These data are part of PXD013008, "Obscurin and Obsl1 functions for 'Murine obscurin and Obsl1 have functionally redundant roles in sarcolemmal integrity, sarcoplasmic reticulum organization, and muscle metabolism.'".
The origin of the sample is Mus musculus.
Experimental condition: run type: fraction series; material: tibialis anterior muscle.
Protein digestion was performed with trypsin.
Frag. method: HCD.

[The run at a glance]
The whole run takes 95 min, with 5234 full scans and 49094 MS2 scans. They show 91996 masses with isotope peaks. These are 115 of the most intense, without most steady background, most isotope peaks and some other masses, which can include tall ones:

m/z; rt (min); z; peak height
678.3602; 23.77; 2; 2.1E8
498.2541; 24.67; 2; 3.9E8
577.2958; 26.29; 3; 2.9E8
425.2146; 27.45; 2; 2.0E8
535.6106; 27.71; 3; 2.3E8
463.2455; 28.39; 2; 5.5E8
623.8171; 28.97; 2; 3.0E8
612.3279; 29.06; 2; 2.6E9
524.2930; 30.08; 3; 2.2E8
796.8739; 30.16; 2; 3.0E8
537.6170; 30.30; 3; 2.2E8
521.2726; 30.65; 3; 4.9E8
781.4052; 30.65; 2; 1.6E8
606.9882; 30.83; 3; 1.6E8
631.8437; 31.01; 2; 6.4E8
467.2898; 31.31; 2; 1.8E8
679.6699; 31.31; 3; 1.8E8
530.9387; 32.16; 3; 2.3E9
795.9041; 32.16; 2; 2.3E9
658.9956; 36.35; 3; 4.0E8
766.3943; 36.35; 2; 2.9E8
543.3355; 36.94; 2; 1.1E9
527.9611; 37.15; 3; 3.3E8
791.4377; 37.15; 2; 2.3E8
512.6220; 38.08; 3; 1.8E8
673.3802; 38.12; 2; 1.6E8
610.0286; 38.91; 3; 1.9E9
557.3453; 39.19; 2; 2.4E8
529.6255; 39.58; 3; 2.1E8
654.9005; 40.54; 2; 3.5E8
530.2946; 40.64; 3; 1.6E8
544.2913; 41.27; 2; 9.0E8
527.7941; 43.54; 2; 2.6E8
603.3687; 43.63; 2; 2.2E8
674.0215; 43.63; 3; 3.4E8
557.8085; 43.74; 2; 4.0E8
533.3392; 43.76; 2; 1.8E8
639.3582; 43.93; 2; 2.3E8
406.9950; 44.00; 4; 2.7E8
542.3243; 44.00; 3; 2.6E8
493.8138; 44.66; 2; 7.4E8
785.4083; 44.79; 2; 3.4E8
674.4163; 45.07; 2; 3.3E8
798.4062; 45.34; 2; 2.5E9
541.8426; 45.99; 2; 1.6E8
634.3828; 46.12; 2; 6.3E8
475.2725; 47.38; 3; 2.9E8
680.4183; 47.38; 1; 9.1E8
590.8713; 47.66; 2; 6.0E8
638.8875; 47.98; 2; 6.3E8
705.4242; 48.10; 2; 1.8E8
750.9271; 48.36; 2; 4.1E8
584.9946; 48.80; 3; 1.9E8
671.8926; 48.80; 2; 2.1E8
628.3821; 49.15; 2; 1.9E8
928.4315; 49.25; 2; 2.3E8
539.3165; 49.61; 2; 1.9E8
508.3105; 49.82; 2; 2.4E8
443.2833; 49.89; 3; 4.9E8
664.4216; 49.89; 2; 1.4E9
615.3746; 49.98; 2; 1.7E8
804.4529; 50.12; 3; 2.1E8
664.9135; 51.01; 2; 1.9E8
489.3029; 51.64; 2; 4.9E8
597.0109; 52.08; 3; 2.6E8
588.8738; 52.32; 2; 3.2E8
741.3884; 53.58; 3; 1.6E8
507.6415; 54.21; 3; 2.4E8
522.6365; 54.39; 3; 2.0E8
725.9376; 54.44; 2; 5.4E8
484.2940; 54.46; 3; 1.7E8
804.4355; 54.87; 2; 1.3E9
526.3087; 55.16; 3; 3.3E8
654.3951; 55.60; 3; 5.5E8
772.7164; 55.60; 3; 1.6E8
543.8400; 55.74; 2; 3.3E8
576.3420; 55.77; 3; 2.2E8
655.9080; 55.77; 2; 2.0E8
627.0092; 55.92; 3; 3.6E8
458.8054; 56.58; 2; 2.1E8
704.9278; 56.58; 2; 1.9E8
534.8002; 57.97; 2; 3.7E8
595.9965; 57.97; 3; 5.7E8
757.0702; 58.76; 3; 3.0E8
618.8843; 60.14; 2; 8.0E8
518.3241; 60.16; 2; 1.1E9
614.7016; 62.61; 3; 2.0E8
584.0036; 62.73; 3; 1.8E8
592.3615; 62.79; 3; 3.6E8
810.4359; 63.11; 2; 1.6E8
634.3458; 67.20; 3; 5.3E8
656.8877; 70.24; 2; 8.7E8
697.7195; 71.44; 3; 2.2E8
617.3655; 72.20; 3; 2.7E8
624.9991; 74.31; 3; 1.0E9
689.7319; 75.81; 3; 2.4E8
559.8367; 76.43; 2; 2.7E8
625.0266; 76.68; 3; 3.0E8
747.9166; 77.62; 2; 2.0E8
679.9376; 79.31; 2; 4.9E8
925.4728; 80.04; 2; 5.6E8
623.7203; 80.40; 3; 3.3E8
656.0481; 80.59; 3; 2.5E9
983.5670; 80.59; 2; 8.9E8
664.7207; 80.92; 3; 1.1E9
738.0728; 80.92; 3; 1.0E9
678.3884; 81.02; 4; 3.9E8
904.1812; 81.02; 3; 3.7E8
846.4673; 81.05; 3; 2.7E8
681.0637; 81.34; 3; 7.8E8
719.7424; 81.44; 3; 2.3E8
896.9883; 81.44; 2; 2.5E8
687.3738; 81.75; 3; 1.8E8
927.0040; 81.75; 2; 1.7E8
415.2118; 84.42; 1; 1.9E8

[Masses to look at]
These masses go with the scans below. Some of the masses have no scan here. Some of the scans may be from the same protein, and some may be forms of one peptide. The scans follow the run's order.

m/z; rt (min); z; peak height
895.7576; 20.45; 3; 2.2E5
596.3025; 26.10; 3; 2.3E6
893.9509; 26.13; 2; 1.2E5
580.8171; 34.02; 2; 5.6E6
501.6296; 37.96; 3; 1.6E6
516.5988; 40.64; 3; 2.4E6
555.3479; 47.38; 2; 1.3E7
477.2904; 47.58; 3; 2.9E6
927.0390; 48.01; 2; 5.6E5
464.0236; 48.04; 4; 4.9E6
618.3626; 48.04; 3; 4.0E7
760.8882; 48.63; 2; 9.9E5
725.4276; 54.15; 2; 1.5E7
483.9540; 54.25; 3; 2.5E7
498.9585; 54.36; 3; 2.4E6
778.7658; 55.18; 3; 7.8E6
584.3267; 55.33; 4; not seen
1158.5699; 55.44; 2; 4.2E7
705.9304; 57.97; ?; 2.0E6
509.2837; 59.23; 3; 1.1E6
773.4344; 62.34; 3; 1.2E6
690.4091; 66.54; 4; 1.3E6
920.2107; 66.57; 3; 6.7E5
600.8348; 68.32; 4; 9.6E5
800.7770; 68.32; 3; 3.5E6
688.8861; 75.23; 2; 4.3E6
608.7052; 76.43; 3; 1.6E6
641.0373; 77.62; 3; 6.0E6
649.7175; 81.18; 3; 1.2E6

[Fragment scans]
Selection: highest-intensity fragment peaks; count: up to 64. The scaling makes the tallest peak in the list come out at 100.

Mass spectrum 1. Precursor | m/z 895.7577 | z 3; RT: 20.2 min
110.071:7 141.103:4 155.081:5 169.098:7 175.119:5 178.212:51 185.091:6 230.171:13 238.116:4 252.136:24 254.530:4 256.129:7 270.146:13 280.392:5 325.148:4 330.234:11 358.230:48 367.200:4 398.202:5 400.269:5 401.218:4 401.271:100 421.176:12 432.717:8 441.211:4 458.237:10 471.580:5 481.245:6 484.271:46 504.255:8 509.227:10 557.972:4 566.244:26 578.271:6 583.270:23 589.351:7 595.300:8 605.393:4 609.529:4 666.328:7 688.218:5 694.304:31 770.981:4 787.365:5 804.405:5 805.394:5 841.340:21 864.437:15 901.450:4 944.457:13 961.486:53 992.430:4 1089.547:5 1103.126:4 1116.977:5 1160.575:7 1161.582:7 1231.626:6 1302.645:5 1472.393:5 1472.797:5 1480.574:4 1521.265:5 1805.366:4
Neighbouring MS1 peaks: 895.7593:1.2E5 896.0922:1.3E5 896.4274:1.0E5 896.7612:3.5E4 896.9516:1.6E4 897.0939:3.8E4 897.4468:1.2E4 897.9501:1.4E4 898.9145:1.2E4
Candidate: (tmt)-QC(triox)GQM(ox)PATATTAAAQPPTAHGPER
Assignment confidence: very likely
Source protein: BAG family molecular chaperone regulator 3 (Bag3, Q9JLV1)
Labelled peaks: H immonium at 110.07 | internal-PA-CO at 141.10 | internal-GP at 155.08 | internal-PA at 169.10 | y(1) at 175.12 | whole tag at 230.17 | internal-PAT-H2O at 252.14 | internal-PAT at 270.15 | a(1) at 330.23 | b(1) at 358.23 | internal-PPTA at 367.20 | y(3) at 401.22 | y(8)²⁺ at 432.72 | y(4)-NH3 at 441.21 | y(4) at 458.24 | y(9)²⁺ at 481.25 | internal-PPTAH at 504.26 | b(2) at 509.23 | b(3) at 566.24 | y(5)-NH3 at 578.27 | y(5) at 595.30 | y(6) at 666.33 | b(4) at 694.30 | b(5) at 841.34 | y(8) at 864.44 | y(9)-NH3 at 944.46 | y(9) at 961.49 | y(10) at 1089.55 | y(11) at 1160.58 | y(11) M+1 at 1161.58 | y(12) at 1231.63 | y(13) at 1302.65

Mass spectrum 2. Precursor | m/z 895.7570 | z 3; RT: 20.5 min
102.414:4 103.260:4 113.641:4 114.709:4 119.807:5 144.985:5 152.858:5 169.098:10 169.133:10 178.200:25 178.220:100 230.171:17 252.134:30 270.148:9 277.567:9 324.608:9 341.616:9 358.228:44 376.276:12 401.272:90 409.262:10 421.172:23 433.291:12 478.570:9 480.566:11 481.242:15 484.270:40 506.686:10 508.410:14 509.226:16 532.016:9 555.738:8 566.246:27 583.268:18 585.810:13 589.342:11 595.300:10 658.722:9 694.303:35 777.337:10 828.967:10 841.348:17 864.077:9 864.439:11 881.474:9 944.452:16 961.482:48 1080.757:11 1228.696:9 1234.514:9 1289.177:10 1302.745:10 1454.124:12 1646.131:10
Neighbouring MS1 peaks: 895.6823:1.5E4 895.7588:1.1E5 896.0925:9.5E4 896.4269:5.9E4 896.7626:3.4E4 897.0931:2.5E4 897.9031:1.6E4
Candidate: (tmt)-QC(triox)GQM(ox)PATATTAAAQPPTAHGPER
Assignment confidence: toss-up
Source protein: BAG family molecular chaperone regulator 3 (Bag3, Q9JLV1), if the peptide is right
Labelled peaks: whole tag at 230.17 | internal-PAT-H2O at 252.13 | internal-PAT at 270.15 | b(1) at 358.23 | y(9)²⁺ at 481.24 | b(2) at 509.23 | b(3) at 566.25 | y(5) at 595.30 | b(4) at 694.30 | b(5)-CH4SO at 777.34 | b(5) at 841.35 | y(8) at 864.44 | y(9)-NH3 at 944.45 | y(9) at 961.48

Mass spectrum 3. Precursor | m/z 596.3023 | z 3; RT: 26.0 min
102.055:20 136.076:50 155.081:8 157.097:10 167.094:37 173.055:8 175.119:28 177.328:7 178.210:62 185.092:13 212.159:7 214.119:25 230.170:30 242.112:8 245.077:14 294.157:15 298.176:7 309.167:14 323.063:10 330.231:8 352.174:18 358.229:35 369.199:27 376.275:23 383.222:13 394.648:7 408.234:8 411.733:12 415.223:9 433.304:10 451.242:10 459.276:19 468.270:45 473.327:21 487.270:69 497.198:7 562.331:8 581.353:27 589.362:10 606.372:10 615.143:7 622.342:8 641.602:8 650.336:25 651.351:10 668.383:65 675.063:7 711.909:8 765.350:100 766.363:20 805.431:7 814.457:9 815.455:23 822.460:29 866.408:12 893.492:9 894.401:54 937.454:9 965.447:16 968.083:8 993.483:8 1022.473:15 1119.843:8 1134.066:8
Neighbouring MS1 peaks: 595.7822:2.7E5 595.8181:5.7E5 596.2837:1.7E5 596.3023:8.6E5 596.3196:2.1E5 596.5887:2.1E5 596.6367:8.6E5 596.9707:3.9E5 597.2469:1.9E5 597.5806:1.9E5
Candidate: (tmt)-QEYDEM(ox)VAEAK(tmt)
Assignment confidence: near certain
Source protein: TBC1 domain family member 12 (Tbc1d12, Q6A039)
Labelled peaks: E immonium at 102.06 | Y immonium at 136.08 | whole tag at 230.17 | a(1) at 330.23 | b(1) at 358.23 | y(1) at 376.28 | a(2) at 459.28 | b(2) at 487.27 | a(3) at 622.34 | b(3) at 650.34 | b(4) at 765.35 | a(5) at 866.41 | y(6) at 893.49 | b(5) at 894.40

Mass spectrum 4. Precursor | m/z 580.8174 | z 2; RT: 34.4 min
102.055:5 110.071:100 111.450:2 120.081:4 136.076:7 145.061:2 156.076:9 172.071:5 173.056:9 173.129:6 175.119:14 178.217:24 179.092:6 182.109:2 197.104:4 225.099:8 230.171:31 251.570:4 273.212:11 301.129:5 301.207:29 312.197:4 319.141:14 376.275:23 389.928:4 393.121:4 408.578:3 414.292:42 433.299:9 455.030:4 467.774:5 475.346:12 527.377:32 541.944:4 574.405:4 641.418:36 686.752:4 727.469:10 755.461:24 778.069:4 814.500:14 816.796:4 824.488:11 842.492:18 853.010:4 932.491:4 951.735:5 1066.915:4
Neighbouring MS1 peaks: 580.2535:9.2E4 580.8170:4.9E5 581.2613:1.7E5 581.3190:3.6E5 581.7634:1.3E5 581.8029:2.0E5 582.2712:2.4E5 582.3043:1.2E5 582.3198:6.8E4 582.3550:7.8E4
Candidate: (tmt)-ALLNNSHY
Assignment confidence: near certain
Source protein: Dihydrolipoyl dehydrogenase, mitochondrial (Dld, O08749)
Labelled peaks: H immonium at 110.07 | Y immonium at 136.08 | internal-SH-CO at 197.10 | internal-SH at 225.10 | whole tag at 230.17 | a(1) at 273.21 | y(2)-H2O at 301.13 | b(1) at 301.21 | y(2) at 319.14 | b(2) at 414.29 | b(3) at 527.38 | b(4) at 641.42 | a(5) at 727.47 | b(5) at 755.46 | a(6) at 814.50 | b(6)-H2O at 824.49 | b(6) at 842.49

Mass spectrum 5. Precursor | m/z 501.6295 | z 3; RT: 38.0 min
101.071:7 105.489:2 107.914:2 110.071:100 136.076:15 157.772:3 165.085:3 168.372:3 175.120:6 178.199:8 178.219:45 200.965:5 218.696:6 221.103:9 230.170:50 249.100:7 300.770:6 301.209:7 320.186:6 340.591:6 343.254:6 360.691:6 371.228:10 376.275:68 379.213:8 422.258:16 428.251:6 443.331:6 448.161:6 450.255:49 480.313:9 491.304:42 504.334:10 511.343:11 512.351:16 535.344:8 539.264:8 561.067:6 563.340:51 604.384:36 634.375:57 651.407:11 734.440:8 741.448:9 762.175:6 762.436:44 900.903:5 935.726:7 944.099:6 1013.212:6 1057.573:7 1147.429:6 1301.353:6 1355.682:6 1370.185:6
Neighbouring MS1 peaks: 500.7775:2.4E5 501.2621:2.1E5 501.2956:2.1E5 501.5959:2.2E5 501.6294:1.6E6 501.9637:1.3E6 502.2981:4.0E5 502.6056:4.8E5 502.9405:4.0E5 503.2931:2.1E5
Candidate: (tmt)-GYIAQHLDK(tmt)
Assignment confidence: near certain
Source protein: Arginine-hydroxylase NDUFAF5, mitochondrial (Ndufaf5, A2APY7)
Labelled peaks: Q immonium at 101.07 | H immonium at 110.07 | Y immonium at 136.08 | whole tag at 230.17 | y(4)²⁺ at 371.23 | y(1) at 376.28 | a(2) at 422.26 | b(2) at 450.26 | y(2) at 491.30 | a(3) at 535.34 | b(3) at 563.34 | y(3) at 604.38 | b(4) at 634.38 | a(5) at 734.44 | y(4) at 741.45 | b(5) at 762.44

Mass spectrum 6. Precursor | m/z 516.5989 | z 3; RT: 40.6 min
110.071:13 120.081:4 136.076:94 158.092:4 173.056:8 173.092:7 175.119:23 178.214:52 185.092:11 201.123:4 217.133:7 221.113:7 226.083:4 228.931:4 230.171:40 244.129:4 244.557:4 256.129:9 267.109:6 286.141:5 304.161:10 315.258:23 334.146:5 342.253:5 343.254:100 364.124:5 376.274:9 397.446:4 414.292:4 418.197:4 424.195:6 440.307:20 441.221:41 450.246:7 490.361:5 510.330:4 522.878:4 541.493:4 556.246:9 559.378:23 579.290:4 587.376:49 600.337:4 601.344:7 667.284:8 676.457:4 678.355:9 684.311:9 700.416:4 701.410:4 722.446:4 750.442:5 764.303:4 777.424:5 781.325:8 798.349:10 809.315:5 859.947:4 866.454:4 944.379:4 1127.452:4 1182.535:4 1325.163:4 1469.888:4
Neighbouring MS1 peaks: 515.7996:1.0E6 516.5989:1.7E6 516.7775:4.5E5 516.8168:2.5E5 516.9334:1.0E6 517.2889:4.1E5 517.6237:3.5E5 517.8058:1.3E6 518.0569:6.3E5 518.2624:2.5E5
Candidate: (tmt)-LPFYNQDHER
Assignment confidence: near certain
Source protein: RAC-beta serine/threonine-protein kinase (Akt2, Q60823)
Labelled peaks: H immonium at 110.07 | F immonium at 120.08 | Y immonium at 136.08 | y(1)-NH3 at 158.09 | y(1) at 175.12 | y(3)²⁺ at 221.11 | whole tag at 230.17 | internal-HE at 267.11 | y(2) at 304.16 | a(1) at 315.26 | y(5)-NH3²⁺ at 334.15 | b(1) at 343.25 | y(3)-NH3 at 424.20 | b(2) at 440.31 | y(3) at 441.22 | y(4) at 556.25 | a(3) at 559.38 | b(3) at 587.38 | y(5)-NH3 at 667.28 | y(5) at 684.31 | a(4) at 722.45 | b(4) at 750.44 | y(6)-NH3 at 781.33 | y(6) at 798.35 | y(7)-NH3 at 944.38

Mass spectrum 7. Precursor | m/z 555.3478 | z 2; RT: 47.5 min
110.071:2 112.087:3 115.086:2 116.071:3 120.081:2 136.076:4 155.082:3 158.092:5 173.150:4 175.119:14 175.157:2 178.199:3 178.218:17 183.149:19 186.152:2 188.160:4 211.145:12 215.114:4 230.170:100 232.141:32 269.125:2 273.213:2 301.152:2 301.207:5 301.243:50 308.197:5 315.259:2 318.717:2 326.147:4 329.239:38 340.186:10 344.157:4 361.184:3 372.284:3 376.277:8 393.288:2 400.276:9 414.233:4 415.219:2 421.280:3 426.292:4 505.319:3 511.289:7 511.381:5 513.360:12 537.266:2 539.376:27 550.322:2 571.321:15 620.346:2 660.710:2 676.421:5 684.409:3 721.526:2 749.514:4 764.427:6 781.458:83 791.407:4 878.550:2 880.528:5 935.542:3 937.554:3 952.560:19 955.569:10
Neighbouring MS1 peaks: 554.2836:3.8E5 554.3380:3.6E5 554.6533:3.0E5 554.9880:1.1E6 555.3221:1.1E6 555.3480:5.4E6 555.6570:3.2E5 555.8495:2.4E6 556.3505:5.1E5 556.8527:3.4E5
Candidate: (tmt)-VPLPIEGR
Assignment confidence: near certain
Source protein: Alpha-sarcoglycan (Sgca, P82350)
Labelled peaks: R-NH3 immonium at 112.09 | y(1)-NH3 at 158.09 | y(1) at 175.12 | internal-PL-CO at 183.15 | internal-PL at 211.15 | y(2)-NH3 at 215.11 | whole tag at 230.17 | y(2) at 232.14 | a(1) at 301.24 | internal-PLP at 308.20 | b(1) at 329.24 | internal-PIE at 340.19 | y(3)-NH3 at 344.16 | y(3) at 361.18 | internal-PLPI at 421.28 | b(2) at 426.29 | a(3) at 511.38 | b(3) at 539.38 | internal-PLPIE at 550.32 | y(5) at 571.32 | y(6) at 684.41 | b(5) at 749.51 | y(7)-NH3 at 764.43 | y(7) at 781.46 | b(6) at 878.55

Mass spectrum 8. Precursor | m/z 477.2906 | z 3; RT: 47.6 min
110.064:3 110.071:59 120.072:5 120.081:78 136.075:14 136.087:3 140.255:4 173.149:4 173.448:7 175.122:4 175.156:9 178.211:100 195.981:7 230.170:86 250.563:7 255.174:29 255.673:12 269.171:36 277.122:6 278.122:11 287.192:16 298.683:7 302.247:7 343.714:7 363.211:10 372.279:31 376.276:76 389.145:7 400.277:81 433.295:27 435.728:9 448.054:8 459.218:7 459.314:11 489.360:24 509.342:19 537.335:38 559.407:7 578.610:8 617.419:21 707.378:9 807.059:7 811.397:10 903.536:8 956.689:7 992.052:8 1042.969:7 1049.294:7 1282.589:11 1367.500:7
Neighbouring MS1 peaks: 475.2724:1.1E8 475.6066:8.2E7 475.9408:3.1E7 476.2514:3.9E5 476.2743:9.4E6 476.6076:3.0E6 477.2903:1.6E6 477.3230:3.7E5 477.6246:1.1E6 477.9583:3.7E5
Candidate: (tmt)-GLHFEGALK(tmt)
Assignment confidence: near certain
Source protein: Dipeptidyl peptidase 9 (Dpp9, Q8BVG4)
Labelled peaks: H immonium at 110.07 | F immonium at 120.08 | whole tag at 230.17 | b(3)²⁺ at 269.17 | b(1) at 287.19 | a(2) at 372.28 | y(1) at 376.28 | b(2) at 400.28 | y(2) at 489.36 | a(3) at 509.34 | b(3) at 537.34 | y(4) at 617.42

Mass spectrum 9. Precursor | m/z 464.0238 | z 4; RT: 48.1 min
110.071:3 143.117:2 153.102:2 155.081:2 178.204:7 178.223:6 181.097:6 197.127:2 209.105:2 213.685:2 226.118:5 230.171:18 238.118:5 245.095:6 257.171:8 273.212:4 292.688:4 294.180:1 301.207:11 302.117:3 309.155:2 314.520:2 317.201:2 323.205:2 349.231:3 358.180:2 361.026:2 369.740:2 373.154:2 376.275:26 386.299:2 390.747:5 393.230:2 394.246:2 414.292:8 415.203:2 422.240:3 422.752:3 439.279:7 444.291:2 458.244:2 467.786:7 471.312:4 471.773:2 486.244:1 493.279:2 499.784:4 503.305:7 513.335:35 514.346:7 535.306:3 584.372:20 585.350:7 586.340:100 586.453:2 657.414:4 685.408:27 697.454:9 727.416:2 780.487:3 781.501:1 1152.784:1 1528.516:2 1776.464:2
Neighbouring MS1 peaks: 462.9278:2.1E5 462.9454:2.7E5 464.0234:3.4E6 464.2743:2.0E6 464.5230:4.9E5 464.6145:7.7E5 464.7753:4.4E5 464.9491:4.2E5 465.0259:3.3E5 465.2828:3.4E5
Candidate: (tmt)-AIGDVVAGPM(ox)LAHK(tmt)
Assignment confidence: near certain
Source protein: Dihydrolipoyl dehydrogenase, mitochondrial (Dld, O08749)
Labelled peaks: H immonium at 110.07 | internal-GP at 155.08 | internal-AH at 209.11 | internal-AGP at 226.12 | whole tag at 230.17 | internal-PM(ox) at 245.10 | y(2)²⁺ at 257.17 | a(1) at 273.21 | y(3)²⁺ at 292.69 | b(1) at 301.21 | internal-GPM(ox) at 302.12 | y(6)³⁺ at 314.52 | y(4)²⁺ at 349.23 | internal-PM(ox)L at 358.18 | internal-AGPM(ox) at 373.15 | y(1) at 376.28 | a(2) at 386.30 | y(5)-CH4SO²⁺ at 390.75 | b(2) at 414.29 | internal-GPM(ox)L at 415.20 | y(5)²⁺ at 422.75 | y(7)-CH4SO²⁺ at 467.79 | b(3) at 471.31 | y(7)²⁺ at 499.78 | y(8)-CH4SO²⁺ at 503.31 | y(2) at 513.34 | y(8)²⁺ at 535.31 | y(3) at 584.37 | b(4) at 586.34 | a(5) at 657.41 | b(5) at 685.41 | y(4) at 697.45 | y(5)-CH4SO at 780.49

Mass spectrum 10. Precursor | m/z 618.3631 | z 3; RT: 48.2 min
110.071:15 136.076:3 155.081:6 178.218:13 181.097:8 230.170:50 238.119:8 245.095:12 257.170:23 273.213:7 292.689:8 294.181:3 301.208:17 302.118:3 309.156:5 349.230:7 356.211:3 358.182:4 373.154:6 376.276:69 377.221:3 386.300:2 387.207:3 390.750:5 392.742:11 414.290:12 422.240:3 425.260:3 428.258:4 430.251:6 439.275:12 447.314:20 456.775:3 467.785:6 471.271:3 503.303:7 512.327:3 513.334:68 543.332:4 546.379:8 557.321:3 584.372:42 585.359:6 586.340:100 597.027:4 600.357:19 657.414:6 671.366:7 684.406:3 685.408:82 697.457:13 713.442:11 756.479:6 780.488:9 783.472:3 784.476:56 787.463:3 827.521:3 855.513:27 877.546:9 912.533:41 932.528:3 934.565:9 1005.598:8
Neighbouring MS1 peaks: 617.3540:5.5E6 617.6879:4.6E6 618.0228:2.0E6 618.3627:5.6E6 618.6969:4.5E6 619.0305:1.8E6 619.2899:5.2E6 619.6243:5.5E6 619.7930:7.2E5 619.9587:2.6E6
The same neutral mass as scan 9, at another charge and at about the same time. Shared peaks include scan 9's b(5), y(1), y(2), y(2)²⁺, y(3), y(3)²⁺, y(4) and y(4)²⁺.
Candidate: (tmt)-AIGDVVAGPM(ox)LAHK(tmt)
Assignment confidence: very likely
Alternatives: (tmt)-AIGDVVAGP(ox)MLAHK(tmt) - long shot
Source protein: Dihydrolipoyl dehydrogenase, mitochondrial (Dld, O08749)
Labelled peaks (best match): H immonium at 110.07 | internal-GP at 155.08 | whole tag at 230.17 | internal-PM(ox) at 245.10 | y(2)²⁺ at 257.17 | a(1) at 273.21 | y(3)²⁺ at 292.69 | b(1) at 301.21 | internal-GPM(ox) at 302.12 | y(4)²⁺ at 349.23 | internal-PM(ox)L at 358.18 | internal-AGPM(ox) at 373.15 | y(1) at 376.28 | a(2) at 386.30 | b(2) at 414.29 | y(6)-CH4SO²⁺ at 439.28 | y(6)²⁺ at 471.27 | y(2) at 513.33 | y(3) at 584.37 | b(4) at 586.34 | prec-CH4SO³⁺ at 597.03 | a(5) at 657.41 | b(5) at 685.41 | y(4) at 697.46 | a(6) at 756.48 | y(5)-CH4SO at 780.49 | b(6) at 784.48 | a(7) at 827.52 | b(7) at 855.51 | y(6)-CH4SO at 877.55 | b(8) at 912.53 | y(7)-CH4SO at 934.57 | y(8)-CH4SO at 1005.60

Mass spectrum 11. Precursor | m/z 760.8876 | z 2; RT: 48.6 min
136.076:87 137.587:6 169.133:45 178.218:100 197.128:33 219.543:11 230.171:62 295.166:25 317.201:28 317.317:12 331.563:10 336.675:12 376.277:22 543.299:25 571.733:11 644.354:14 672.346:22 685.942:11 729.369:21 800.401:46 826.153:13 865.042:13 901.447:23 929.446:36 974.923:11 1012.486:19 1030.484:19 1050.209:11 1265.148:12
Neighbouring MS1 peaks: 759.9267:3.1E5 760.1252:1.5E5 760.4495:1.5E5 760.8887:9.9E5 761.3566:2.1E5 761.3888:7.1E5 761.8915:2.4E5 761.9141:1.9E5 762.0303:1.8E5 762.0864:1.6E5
Candidate: (tmt)-SPEEGAETPVYL
Assignment confidence: near certain
Source protein: Carbonyl reductase [NADPH] 1 (Cbr1, P48758)
Labelled peaks: Y immonium at 136.08 | internal-PV-CO at 169.13 | internal-PV at 197.13 | whole tag at 230.17 | y(2) at 295.17 | b(1) at 317.20 | b(3) at 543.30 | b(4) at 672.35 | b(5) at 729.37 | b(6) at 800.40 | a(7) at 901.45 | b(7) at 929.45 | b(8)-H2O at 1012.49 | b(8) at 1030.48

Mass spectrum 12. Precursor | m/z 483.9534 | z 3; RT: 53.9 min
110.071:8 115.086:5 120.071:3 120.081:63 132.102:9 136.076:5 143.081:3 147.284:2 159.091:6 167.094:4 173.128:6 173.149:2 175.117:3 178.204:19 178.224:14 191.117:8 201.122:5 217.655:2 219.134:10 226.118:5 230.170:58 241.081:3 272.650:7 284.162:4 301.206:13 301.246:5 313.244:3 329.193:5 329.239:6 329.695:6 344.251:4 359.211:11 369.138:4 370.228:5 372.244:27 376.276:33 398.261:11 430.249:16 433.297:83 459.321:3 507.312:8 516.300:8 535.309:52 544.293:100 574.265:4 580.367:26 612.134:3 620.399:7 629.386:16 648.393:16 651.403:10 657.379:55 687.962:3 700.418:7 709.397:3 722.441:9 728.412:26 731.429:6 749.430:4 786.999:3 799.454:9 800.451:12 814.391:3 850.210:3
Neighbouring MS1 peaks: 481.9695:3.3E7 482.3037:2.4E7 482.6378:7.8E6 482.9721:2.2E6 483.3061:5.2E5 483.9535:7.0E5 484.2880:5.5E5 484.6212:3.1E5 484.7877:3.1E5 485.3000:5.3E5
Candidate: (tmt)-EANLAAAFGK(tmt)
Assignment confidence: near certain
Source protein: Dihydrolipoyl dehydrogenase, mitochondrial (Dld, O08749)
Labelled peaks: internal-AA-CO at 115.09 | F immonium at 120.08 | internal-AA at 143.08 | whole tag at 230.17 | b(1) at 359.21 | y(1) at 376.28 | b(2) at 430.25 | y(2) at 433.30 | a(3) at 516.30 | b(3) at 544.29 | y(3) at 580.37 | a(4) at 629.39 | y(4) at 651.40 | b(4) at 657.38 | a(5) at 700.42 | y(5) at 722.44 | b(5) at 728.41 | b(6) at 799.45

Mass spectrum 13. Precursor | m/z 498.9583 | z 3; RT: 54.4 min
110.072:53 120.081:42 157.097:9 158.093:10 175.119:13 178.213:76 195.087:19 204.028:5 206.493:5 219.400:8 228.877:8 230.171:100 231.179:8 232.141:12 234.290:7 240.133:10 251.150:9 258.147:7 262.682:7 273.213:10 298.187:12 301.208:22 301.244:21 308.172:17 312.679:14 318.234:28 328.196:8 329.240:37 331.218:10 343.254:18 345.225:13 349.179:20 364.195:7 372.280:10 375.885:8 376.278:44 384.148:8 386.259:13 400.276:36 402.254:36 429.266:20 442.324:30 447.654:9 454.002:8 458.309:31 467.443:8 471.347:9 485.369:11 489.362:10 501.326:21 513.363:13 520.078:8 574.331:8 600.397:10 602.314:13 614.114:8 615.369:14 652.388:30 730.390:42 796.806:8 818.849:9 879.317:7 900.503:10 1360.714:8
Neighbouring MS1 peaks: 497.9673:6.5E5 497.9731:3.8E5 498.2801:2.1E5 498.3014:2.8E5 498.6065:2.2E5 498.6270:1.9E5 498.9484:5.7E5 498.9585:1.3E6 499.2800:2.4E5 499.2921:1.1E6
Candidate: (tmt)-TAVNDLGHLLGR
Assignment confidence: near certain
Source protein: Arginine-hydroxylase NDUFAF5, mitochondrial (Ndufaf5, A2APY7)
Labelled peaks: H immonium at 110.07 | y(1)-NH3 at 158.09 | y(1) at 175.12 | whole tag at 230.17 | y(2) at 232.14 | y(5)²⁺ at 298.19 | internal-LGH at 308.17 | y(3)-NH3 at 328.20 | b(1) at 331.22 | y(3) at 345.23 | b(2) at 402.25 | y(4) at 458.31 | b(3) at 501.33 | b(4) at 615.37 | y(6) at 652.39 | b(5) at 730.39 | b(7) at 900.50

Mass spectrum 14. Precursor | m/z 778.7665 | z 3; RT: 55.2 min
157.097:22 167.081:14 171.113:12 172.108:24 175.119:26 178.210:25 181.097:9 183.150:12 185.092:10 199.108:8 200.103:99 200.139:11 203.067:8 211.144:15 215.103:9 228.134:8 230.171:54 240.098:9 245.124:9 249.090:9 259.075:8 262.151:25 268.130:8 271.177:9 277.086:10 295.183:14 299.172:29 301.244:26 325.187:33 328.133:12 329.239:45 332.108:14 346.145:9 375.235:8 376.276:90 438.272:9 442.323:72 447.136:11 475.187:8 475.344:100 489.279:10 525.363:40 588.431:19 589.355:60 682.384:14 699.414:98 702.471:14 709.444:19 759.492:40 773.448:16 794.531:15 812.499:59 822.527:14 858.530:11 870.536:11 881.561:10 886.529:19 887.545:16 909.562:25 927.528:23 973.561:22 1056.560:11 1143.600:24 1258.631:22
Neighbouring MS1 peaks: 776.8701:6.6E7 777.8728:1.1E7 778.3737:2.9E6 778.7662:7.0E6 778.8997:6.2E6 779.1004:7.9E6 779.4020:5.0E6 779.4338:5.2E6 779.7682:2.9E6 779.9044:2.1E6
Candidate: (tmt)-VLM(ox)PSLSPTM(ox)EQGNIVK(tmt)
Assignment confidence: near certain
Source protein: Pyruvate dehydrogenase protein X component, mitochondrial (Pdhx, Q8BKZ9)
Labelled peaks: whole tag at 230.17 | a(1) at 301.24 | internal-PTM(ox)-H2O at 328.13 | b(1) at 329.24 | internal-PTM(ox) at 346.15 | y(1) at 376.28 | b(2) at 442.32 | internal-PTM(ox)E at 475.19 | y(2) at 475.34 | b(3)-CH4SO at 525.36 | y(3) at 588.43 | b(3) at 589.36 | y(4) at 702.47 | b(5)-CH4SO at 709.44 | y(5) at 759.49 | b(5) at 773.45 | b(6)-CH4SO at 822.53 | a(6) at 858.53 | b(6) at 886.53 | y(6) at 887.55 | b(7)-CH4SO at 909.56 | b(7) at 973.56

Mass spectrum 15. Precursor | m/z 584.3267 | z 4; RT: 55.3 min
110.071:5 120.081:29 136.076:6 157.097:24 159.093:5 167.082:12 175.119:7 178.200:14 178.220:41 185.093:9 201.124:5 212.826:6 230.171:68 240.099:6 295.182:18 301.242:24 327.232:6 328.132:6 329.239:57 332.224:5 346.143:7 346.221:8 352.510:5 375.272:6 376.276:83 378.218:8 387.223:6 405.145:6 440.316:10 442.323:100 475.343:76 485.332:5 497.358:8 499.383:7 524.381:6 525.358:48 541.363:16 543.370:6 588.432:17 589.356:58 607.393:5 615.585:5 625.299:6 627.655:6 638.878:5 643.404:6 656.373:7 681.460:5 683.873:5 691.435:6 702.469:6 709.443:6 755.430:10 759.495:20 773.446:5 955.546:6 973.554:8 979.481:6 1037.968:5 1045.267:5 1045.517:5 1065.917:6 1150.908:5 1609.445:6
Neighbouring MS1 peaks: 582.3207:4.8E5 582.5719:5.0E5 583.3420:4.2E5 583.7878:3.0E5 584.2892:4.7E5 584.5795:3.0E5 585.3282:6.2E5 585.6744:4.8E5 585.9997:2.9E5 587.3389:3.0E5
The same neutral mass as scan 14, in a different charge state and at about the same time. Shared peaks include that scan's b(3), b(5), b(7), y(1), y(2), y(3), y(4) and y(5).
Candidate: (tmt)-VLM(ox)PSLSPTM(ox)EQGNIVK(tmt)
Assignment confidence: near certain
Source protein: Pyruvate dehydrogenase protein X component, mitochondrial (Pdhx, Q8BKZ9)
Labelled peaks: internal-PS-CO at 157.10 | internal-PS-H2O at 167.08 | internal-PS at 185.09 | internal-SL at 201.12 | whole tag at 230.17 | a(1) at 301.24 | internal-PTM(ox)-H2O at 328.13 | b(1) at 329.24 | internal-PTM(ox) at 346.14 | y(1) at 376.28 | internal-M(ox)EQ at 405.15 | b(2) at 442.32 | y(2) at 475.34 | b(3)-CH4SO at 525.36 | y(3) at 588.43 | b(3) at 589.36 | y(4) at 702.47 | b(5)-CH4SO at 709.44 | b(5)-H2O at 755.43 | y(5) at 759.50 | b(5) at 773.45 | b(7)-H2O at 955.55 | b(7) at 973.55

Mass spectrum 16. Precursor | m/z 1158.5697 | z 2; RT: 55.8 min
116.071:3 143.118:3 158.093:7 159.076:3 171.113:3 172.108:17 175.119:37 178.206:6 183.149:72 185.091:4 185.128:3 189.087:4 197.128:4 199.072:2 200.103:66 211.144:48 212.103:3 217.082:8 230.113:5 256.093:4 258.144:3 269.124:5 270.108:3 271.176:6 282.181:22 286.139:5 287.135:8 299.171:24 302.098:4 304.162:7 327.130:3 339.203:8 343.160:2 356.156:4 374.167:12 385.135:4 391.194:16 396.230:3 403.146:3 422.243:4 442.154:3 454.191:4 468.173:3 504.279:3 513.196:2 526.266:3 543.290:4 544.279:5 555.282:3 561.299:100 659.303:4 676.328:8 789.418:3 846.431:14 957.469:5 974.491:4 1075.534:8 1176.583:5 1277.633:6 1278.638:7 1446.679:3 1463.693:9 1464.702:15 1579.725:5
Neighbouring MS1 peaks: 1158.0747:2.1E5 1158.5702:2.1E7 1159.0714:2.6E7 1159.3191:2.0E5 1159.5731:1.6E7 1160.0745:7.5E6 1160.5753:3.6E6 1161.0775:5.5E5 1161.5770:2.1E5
Candidate: not identified

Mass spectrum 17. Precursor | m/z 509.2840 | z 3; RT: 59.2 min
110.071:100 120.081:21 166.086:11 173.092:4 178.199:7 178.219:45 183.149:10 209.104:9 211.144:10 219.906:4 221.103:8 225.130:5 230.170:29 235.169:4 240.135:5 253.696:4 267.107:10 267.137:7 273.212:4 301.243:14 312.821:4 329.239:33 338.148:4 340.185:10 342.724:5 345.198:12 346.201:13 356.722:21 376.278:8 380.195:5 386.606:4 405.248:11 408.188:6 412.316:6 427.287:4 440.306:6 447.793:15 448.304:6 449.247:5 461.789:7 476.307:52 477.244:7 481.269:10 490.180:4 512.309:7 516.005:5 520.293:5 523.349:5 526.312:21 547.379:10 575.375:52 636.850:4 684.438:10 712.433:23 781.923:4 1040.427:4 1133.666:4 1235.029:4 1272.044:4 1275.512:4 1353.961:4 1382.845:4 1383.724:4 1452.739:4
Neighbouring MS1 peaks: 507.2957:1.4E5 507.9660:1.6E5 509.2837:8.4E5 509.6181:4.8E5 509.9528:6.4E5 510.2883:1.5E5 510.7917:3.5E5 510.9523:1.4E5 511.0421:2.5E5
Candidate: (tmt)-VFVHPLEHATF
Assignment confidence: near certain
Source protein: Alpha-sarcoglycan (Sgca, P82350)
Labelled peaks: H immonium at 110.07 | F immonium at 120.08 | y(1) at 166.09 | internal-AT at 173.09 | internal-PL-CO at 183.15 | internal-HA at 209.10 | internal-PL at 211.14 | whole tag at 230.17 | internal-EH at 267.11 | y(2) at 267.14 | a(1) at 301.24 | b(1) at 329.24 | internal-EHA at 338.15 | internal-PLE at 340.19 | b(4)²⁺ at 356.72 | internal-LEH at 380.20 | b(5)²⁺ at 405.25 | b(6)²⁺ at 461.79 | b(2) at 476.31 | internal-HPLE at 477.24 | b(7)²⁺ at 526.31 | a(3) at 547.38 | b(3) at 575.38 | a(4) at 684.44 | b(4) at 712.43

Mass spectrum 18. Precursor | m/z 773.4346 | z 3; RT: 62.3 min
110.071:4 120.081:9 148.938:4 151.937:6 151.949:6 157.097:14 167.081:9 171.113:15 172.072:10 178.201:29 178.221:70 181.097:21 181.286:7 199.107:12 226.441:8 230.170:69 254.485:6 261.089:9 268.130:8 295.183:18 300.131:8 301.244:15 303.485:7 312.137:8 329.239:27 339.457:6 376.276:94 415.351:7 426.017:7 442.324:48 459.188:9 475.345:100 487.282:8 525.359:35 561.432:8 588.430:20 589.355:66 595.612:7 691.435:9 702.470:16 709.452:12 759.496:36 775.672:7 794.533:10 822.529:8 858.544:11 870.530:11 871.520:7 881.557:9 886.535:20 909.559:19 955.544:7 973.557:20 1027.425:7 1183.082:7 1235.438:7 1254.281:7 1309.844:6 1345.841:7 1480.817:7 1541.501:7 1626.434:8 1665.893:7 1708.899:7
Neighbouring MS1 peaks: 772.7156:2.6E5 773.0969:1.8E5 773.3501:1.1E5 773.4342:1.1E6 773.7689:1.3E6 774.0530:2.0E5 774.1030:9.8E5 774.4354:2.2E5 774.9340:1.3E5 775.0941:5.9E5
Compared with scan 14, the neutral mass is about 16.00 Da lighter. The peaks in common include scan 14's b(3), b(6), b(7), y(1), y(2), y(3), y(4) and y(5).
Candidate: (tmt)-VLM(ox)PSLSPTMEQGNIVK(tmt)
Assignment confidence: near certain
Source protein: Pyruvate dehydrogenase protein X component, mitochondrial (Pdhx, Q8BKZ9)
Labelled peaks: internal-PT-CO at 171.11 | internal-GN at 172.07 | internal-PT-H2O at 181.10 | internal-PT at 199.11 | whole tag at 230.17 | internal-ME at 261.09 | internal-QGN at 300.13 | a(1) at 301.24 | b(1) at 329.24 | y(1) at 376.28 | b(2) at 442.32 | internal-PTME at 459.19 | y(2) at 475.35 | b(3)-CH4SO at 525.36 | y(3) at 588.43 | b(3) at 589.36 | y(4) at 702.47 | y(5) at 759.50 | b(6)-CH4SO at 822.53 | y(6)-NH3 at 870.53 | b(6) at 886.54 | b(7)-CH4SO at 909.56 | b(7)-H2O at 955.54 | b(7) at 973.56

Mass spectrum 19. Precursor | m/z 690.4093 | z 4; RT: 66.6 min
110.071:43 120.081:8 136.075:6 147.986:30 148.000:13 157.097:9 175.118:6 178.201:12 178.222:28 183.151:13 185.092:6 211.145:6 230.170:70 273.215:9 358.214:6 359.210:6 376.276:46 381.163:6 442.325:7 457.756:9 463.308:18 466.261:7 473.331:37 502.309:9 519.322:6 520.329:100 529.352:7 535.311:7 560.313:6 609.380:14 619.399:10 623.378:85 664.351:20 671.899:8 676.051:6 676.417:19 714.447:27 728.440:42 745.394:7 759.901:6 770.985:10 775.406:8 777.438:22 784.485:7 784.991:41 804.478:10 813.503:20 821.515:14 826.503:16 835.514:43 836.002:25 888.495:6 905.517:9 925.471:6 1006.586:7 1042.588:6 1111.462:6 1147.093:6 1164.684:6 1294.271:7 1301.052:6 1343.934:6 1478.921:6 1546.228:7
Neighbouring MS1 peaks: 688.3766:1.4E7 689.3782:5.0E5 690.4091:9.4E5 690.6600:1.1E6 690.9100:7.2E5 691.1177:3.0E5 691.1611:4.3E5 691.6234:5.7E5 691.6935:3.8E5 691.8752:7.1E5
Candidate: (tmt)-EELSSLK(tmt)PILTPSTGAGVGSK(tmt)
Assignment confidence: near certain
Source protein: Collagen alpha-3(VI) chain (Col6a3, E9PWQ3)
Labelled peaks: internal-GV at 157.10 | internal-PI-CO at 183.15 | internal-PS at 185.09 | internal-PI at 211.15 | whole tag at 230.17 | b(1) at 359.21 | y(1) at 376.28 | y(2) at 463.31 | y(3)-H2O at 502.31 | y(3) at 520.33 | y(4) at 619.40 | b(7)²⁺ at 623.38 | b(8)²⁺ at 671.90 | y(5) at 676.42 | b(9)²⁺ at 728.44 | b(5) at 775.41 | b(10)²⁺ at 784.99 | y(7) at 804.48 | b(11)-H2O²⁺ at 826.50 | b(11)²⁺ at 835.51 | b(6) at 888.50 | y(8) at 905.52 | b(15)²⁺ at 1006.59

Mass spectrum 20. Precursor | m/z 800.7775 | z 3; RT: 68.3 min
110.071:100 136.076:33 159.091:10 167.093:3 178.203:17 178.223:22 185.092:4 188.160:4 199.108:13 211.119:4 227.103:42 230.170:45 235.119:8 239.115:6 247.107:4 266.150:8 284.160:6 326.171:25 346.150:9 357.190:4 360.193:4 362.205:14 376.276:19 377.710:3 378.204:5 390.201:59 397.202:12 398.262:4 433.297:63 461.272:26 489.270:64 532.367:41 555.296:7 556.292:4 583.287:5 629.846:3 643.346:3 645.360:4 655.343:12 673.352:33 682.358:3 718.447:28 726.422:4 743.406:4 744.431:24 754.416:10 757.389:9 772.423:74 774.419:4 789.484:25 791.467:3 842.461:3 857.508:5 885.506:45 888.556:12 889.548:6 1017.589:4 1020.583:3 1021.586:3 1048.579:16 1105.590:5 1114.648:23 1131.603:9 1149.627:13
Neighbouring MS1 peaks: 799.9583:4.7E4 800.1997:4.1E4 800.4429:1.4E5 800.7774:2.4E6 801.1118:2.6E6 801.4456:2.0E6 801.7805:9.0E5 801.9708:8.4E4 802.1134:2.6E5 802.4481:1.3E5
Candidate: (tmt)-C(cam)VPSVIYTHPEVAWVGK(tmt)
Assignment confidence: near certain
Source protein: Dihydrolipoyl dehydrogenase, mitochondrial (Dld, O08749)
Labelled peaks: H immonium at 110.07 | Y immonium at 136.08 | W immonium at 159.09 | internal-PS at 185.09 | internal-PE-CO at 199.11 | internal-TH-CO at 211.12 | internal-PE at 227.10 | whole tag at 230.17 | internal-HP at 235.12 | internal-TH at 239.12 | internal-VPS-H2O at 266.15 | internal-VPS at 284.16 | internal-PEV at 326.17 | internal-VAW at 357.19 | internal-IYT-H2O at 360.19 | a(1) at 362.21 | y(1) at 376.28 | internal-IYT at 378.20 | b(1) at 390.20 | y(2) at 433.30 | a(2) at 461.27 | b(2) at 489.27 | y(3) at 532.37 | internal-PEVAW at 583.29 | a(4) at 645.36 | b(4)-H2O at 655.34 | b(4) at 673.35 | internal-PEVAWV at 682.36 | y(4) at 718.45 | a(5) at 744.43 | b(5)-H2O at 754.42 | b(5) at 772.42 | y(5) at 789.48 | a(6) at 857.51 | b(6) at 885.51 | y(6) at 888.56 | y(7) at 1017.59 | a(7) at 1020.58 | a(7) M+1 at 1021.59 | b(7) at 1048.58 | y(8) at 1114.65 | b(8)-H2O at 1131.60 | b(8) at 1149.63

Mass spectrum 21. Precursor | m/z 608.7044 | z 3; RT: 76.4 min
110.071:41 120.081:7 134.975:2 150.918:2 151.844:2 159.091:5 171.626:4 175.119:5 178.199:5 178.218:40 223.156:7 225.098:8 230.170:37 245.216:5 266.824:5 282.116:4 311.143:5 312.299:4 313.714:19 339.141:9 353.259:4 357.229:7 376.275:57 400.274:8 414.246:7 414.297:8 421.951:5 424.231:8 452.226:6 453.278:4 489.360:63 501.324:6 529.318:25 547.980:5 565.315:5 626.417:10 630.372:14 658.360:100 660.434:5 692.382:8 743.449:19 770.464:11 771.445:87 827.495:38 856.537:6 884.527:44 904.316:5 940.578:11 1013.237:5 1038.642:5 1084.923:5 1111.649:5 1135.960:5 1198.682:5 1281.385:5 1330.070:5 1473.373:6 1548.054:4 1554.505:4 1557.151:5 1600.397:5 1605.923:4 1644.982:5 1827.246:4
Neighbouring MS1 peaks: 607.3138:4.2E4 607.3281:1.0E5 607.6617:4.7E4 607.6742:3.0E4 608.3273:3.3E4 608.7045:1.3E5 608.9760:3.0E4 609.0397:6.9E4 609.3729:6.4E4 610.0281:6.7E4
Candidate: (tmt)-GLEELLIGGSHLK(tmt)
Assignment confidence: near certain
Source protein: Collagen alpha-1(VI) chain (Col6a1, Q04857)
Labelled peaks: H immonium at 110.07 | internal-SH at 225.10 | whole tag at 230.17 | y(3)²⁺ at 313.71 | internal-GGSH at 339.14 | y(4)²⁺ at 357.23 | y(1) at 376.28 | b(2) at 400.27 | y(6)²⁺ at 414.25 | y(2) at 489.36 | a(3) at 501.32 | b(3) at 529.32 | y(3) at 626.42 | b(4) at 658.36 | a(5) at 743.45 | y(5) at 770.46 | b(5) at 771.45 | y(6) at 827.50 | a(6) at 856.54 | b(6) at 884.53 | y(7) at 940.58 | b(9) at 1111.65 | b(10) at 1198.68

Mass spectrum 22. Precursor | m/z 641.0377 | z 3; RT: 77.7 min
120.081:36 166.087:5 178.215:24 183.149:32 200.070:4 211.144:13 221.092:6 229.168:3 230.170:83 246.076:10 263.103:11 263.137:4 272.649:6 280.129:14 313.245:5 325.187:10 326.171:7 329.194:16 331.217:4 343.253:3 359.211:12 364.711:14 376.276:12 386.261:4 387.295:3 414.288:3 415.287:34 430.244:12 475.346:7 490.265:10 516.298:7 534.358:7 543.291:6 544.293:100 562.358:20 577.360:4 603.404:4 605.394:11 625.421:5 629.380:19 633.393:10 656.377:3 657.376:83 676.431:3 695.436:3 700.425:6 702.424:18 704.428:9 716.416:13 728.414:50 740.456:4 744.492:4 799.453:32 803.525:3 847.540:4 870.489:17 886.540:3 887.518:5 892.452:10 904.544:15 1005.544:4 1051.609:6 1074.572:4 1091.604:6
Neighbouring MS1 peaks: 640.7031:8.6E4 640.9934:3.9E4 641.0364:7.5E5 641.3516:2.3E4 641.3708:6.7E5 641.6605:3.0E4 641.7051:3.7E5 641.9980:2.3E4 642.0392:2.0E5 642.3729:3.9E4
Relative to scan 12, the neutral mass is about 471.25 Da heavier. Recurring here: scan 12's b(1), b(2), b(3), b(4), b(5) and b(6). Shifted by that mass: scan 12's y(2) to 904.54 (y(6) here), y(3) to 1051.61 (y(7) here).
Candidate: (tmt)-EANLAAAFGK(tmt)PINF
Assignment confidence: near certain
Source protein: Dihydrolipoyl dehydrogenase, mitochondrial (Dld, O08749)
Labelled peaks: F immonium at 120.08 | y(1) at 166.09 | internal-PI-CO at 183.15 | internal-PI at 211.14 | whole tag at 230.17 | y(2)-NH3 at 263.10 | y(2) at 280.13 | internal-PIN at 325.19 | a(1) at 331.22 | b(1) at 359.21 | internal-GK(tmt) at 415.29 | b(2) at 430.24 | y(4) at 490.27 | a(3) at 516.30 | b(3) at 544.29 | internal-FGK(tmt) at 562.36 | internal-GK(tmt)PI at 625.42 | a(4) at 629.38 | internal-AFGK(tmt) at 633.39 | b(4) at 657.38 | b(10)²⁺ at 716.42 | b(5) at 728.41 | b(6) at 799.45 | b(7) at 870.49 | y(6)-NH3 at 887.52 | y(6) at 904.54 | y(7) at 1051.61 | b(9) at 1074.57

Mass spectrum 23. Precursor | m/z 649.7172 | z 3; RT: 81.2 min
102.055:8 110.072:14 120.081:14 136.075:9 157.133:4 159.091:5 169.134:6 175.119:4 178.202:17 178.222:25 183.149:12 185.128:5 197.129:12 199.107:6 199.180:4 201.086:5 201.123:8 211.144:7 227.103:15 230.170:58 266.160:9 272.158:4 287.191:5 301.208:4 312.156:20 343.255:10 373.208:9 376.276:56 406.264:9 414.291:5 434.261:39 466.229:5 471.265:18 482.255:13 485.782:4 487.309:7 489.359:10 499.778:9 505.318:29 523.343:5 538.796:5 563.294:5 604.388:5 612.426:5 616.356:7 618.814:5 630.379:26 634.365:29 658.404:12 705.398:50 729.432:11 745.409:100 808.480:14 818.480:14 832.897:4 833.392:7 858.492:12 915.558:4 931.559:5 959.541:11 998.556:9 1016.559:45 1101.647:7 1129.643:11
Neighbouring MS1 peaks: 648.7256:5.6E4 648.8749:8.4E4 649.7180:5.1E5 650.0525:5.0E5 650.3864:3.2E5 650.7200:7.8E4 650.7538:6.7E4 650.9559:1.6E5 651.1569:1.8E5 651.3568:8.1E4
Candidate: (tmt)-GFPVDLTGLIAEEK(tmt)
Assignment confidence: very likely
Source protein: Alanine--tRNA ligase, cytoplasmic (Aars1, Q8BGQ7)
Labelled peaks: E immonium at 102.06 | F immonium at 120.08 | internal-IA-CO at 157.13 | internal-PV-CO at 169.13 | internal-IA at 185.13 | internal-PV at 197.13 | internal-AE at 201.09 | whole tag at 230.17 | internal-LTG at 272.16 | b(1) at 287.19 | internal-PVD at 312.16 | y(1) at 376.28 | a(2) at 406.26 | b(2) at 434.26 | y(2)-H2O at 487.31 | y(2) at 505.32 | y(3)-H2O at 616.36 | b(4) at 630.38 | y(3) at 634.37 | y(4) at 705.40 | b(5) at 745.41 | y(5) at 818.48 | b(6) at 858.49 | y(6) at 931.56 | b(7) at 959.54 | b(8)-H2O at 998.56 | b(8) at 1016.56 | a(9) at 1101.65 | b(9) at 1129.64

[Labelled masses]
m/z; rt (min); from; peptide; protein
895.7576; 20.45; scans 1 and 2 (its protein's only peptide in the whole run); (tmt)-QC(triox)GQM(ox)PATATTAAAQPPTAHGPER; Bag3 (rests on one peptide)
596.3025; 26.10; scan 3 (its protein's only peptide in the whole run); (tmt)-QEYDEM(ox)VAEAK(tmt); Tbc1d12 (rests on one peptide)
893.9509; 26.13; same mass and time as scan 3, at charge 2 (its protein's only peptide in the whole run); (tmt)-QEYDEM(ox)VAEAK(tmt); Tbc1d12 (rests on one peptide)
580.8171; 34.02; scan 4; (tmt)-ALLNNSHY; Dld
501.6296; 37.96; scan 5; (tmt)-GYIAQHLDK(tmt); Ndufaf5
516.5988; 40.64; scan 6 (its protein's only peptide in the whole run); (tmt)-LPFYNQDHER; Akt2 (rests on one peptide)
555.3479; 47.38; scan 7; (tmt)-VPLPIEGR; Sgca
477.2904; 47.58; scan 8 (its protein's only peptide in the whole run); (tmt)-GLHFEGALK(tmt); Dpp9 (rests on one peptide)
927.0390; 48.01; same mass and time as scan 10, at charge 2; (tmt)-AIGDVVAGPM(ox)LAHK(tmt) (site uncertain); Dld
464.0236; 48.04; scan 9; (tmt)-AIGDVVAGPM(ox)LAHK(tmt); Dld
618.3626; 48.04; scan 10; (tmt)-AIGDVVAGPM(ox)LAHK(tmt) (site uncertain); Dld
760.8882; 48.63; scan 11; (tmt)-SPEEGAETPVYL; Cbr1
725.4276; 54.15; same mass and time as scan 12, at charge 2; (tmt)-EANLAAAFGK(tmt); Dld
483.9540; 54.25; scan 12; (tmt)-EANLAAAFGK(tmt); Dld
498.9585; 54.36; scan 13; (tmt)-TAVNDLGHLLGR; Ndufaf5
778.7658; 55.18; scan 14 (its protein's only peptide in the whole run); (tmt)-VLM(ox)PSLSPTM(ox)EQGNIVK(tmt); Pdhx (rests on one peptide)
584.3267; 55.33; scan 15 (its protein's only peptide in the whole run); (tmt)-VLM(ox)PSLSPTM(ox)EQGNIVK(tmt); Pdhx (rests on one peptide)
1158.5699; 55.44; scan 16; unknown; -
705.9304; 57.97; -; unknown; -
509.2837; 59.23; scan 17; (tmt)-VFVHPLEHATF; Sgca
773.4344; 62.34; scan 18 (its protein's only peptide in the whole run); (tmt)-VLM(ox)PSLSPTMEQGNIVK(tmt); Pdhx (rests on one peptide)
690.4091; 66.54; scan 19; (tmt)-EELSSLK(tmt)PILTPSTGAGVGSK(tmt); Col6a3
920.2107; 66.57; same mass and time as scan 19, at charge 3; (tmt)-EELSSLK(tmt)PILTPSTGAGVGSK(tmt); Col6a3
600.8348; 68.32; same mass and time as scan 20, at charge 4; (tmt)-C(cam)VPSVIYTHPEVAWVGK(tmt); Dld
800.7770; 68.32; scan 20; (tmt)-C(cam)VPSVIYTHPEVAWVGK(tmt); Dld
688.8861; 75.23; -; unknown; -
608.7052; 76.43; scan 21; (tmt)-GLEELLIGGSHLK(tmt); Col6a1
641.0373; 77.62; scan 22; (tmt)-EANLAAAFGK(tmt)PINF; Dld
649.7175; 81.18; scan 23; (tmt)-GFPVDLTGLIAEEK(tmt); Aars1

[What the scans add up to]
- Scans 4, 9, 10, 12, 20 and 22: 5 peptides of Dihydrolipoyl dehydrogenase, mitochondrial (Dld, O08749). These scans cover residues 90-97, 352-365, 388-404 and 496-509 of its 509 residues.
- Scans 5 and 13: 2 peptides of Arginine-hydroxylase NDUFAF5, mitochondrial (Ndufaf5, A2APY7). These scans cover residues 101-109 and 220-231 of its 343 residues.
- Scans 7 and 17: 2 peptides of Alpha-sarcoglycan (Sgca, P82350). These scans cover residues 35-45 and 185-192 of its 387 residues.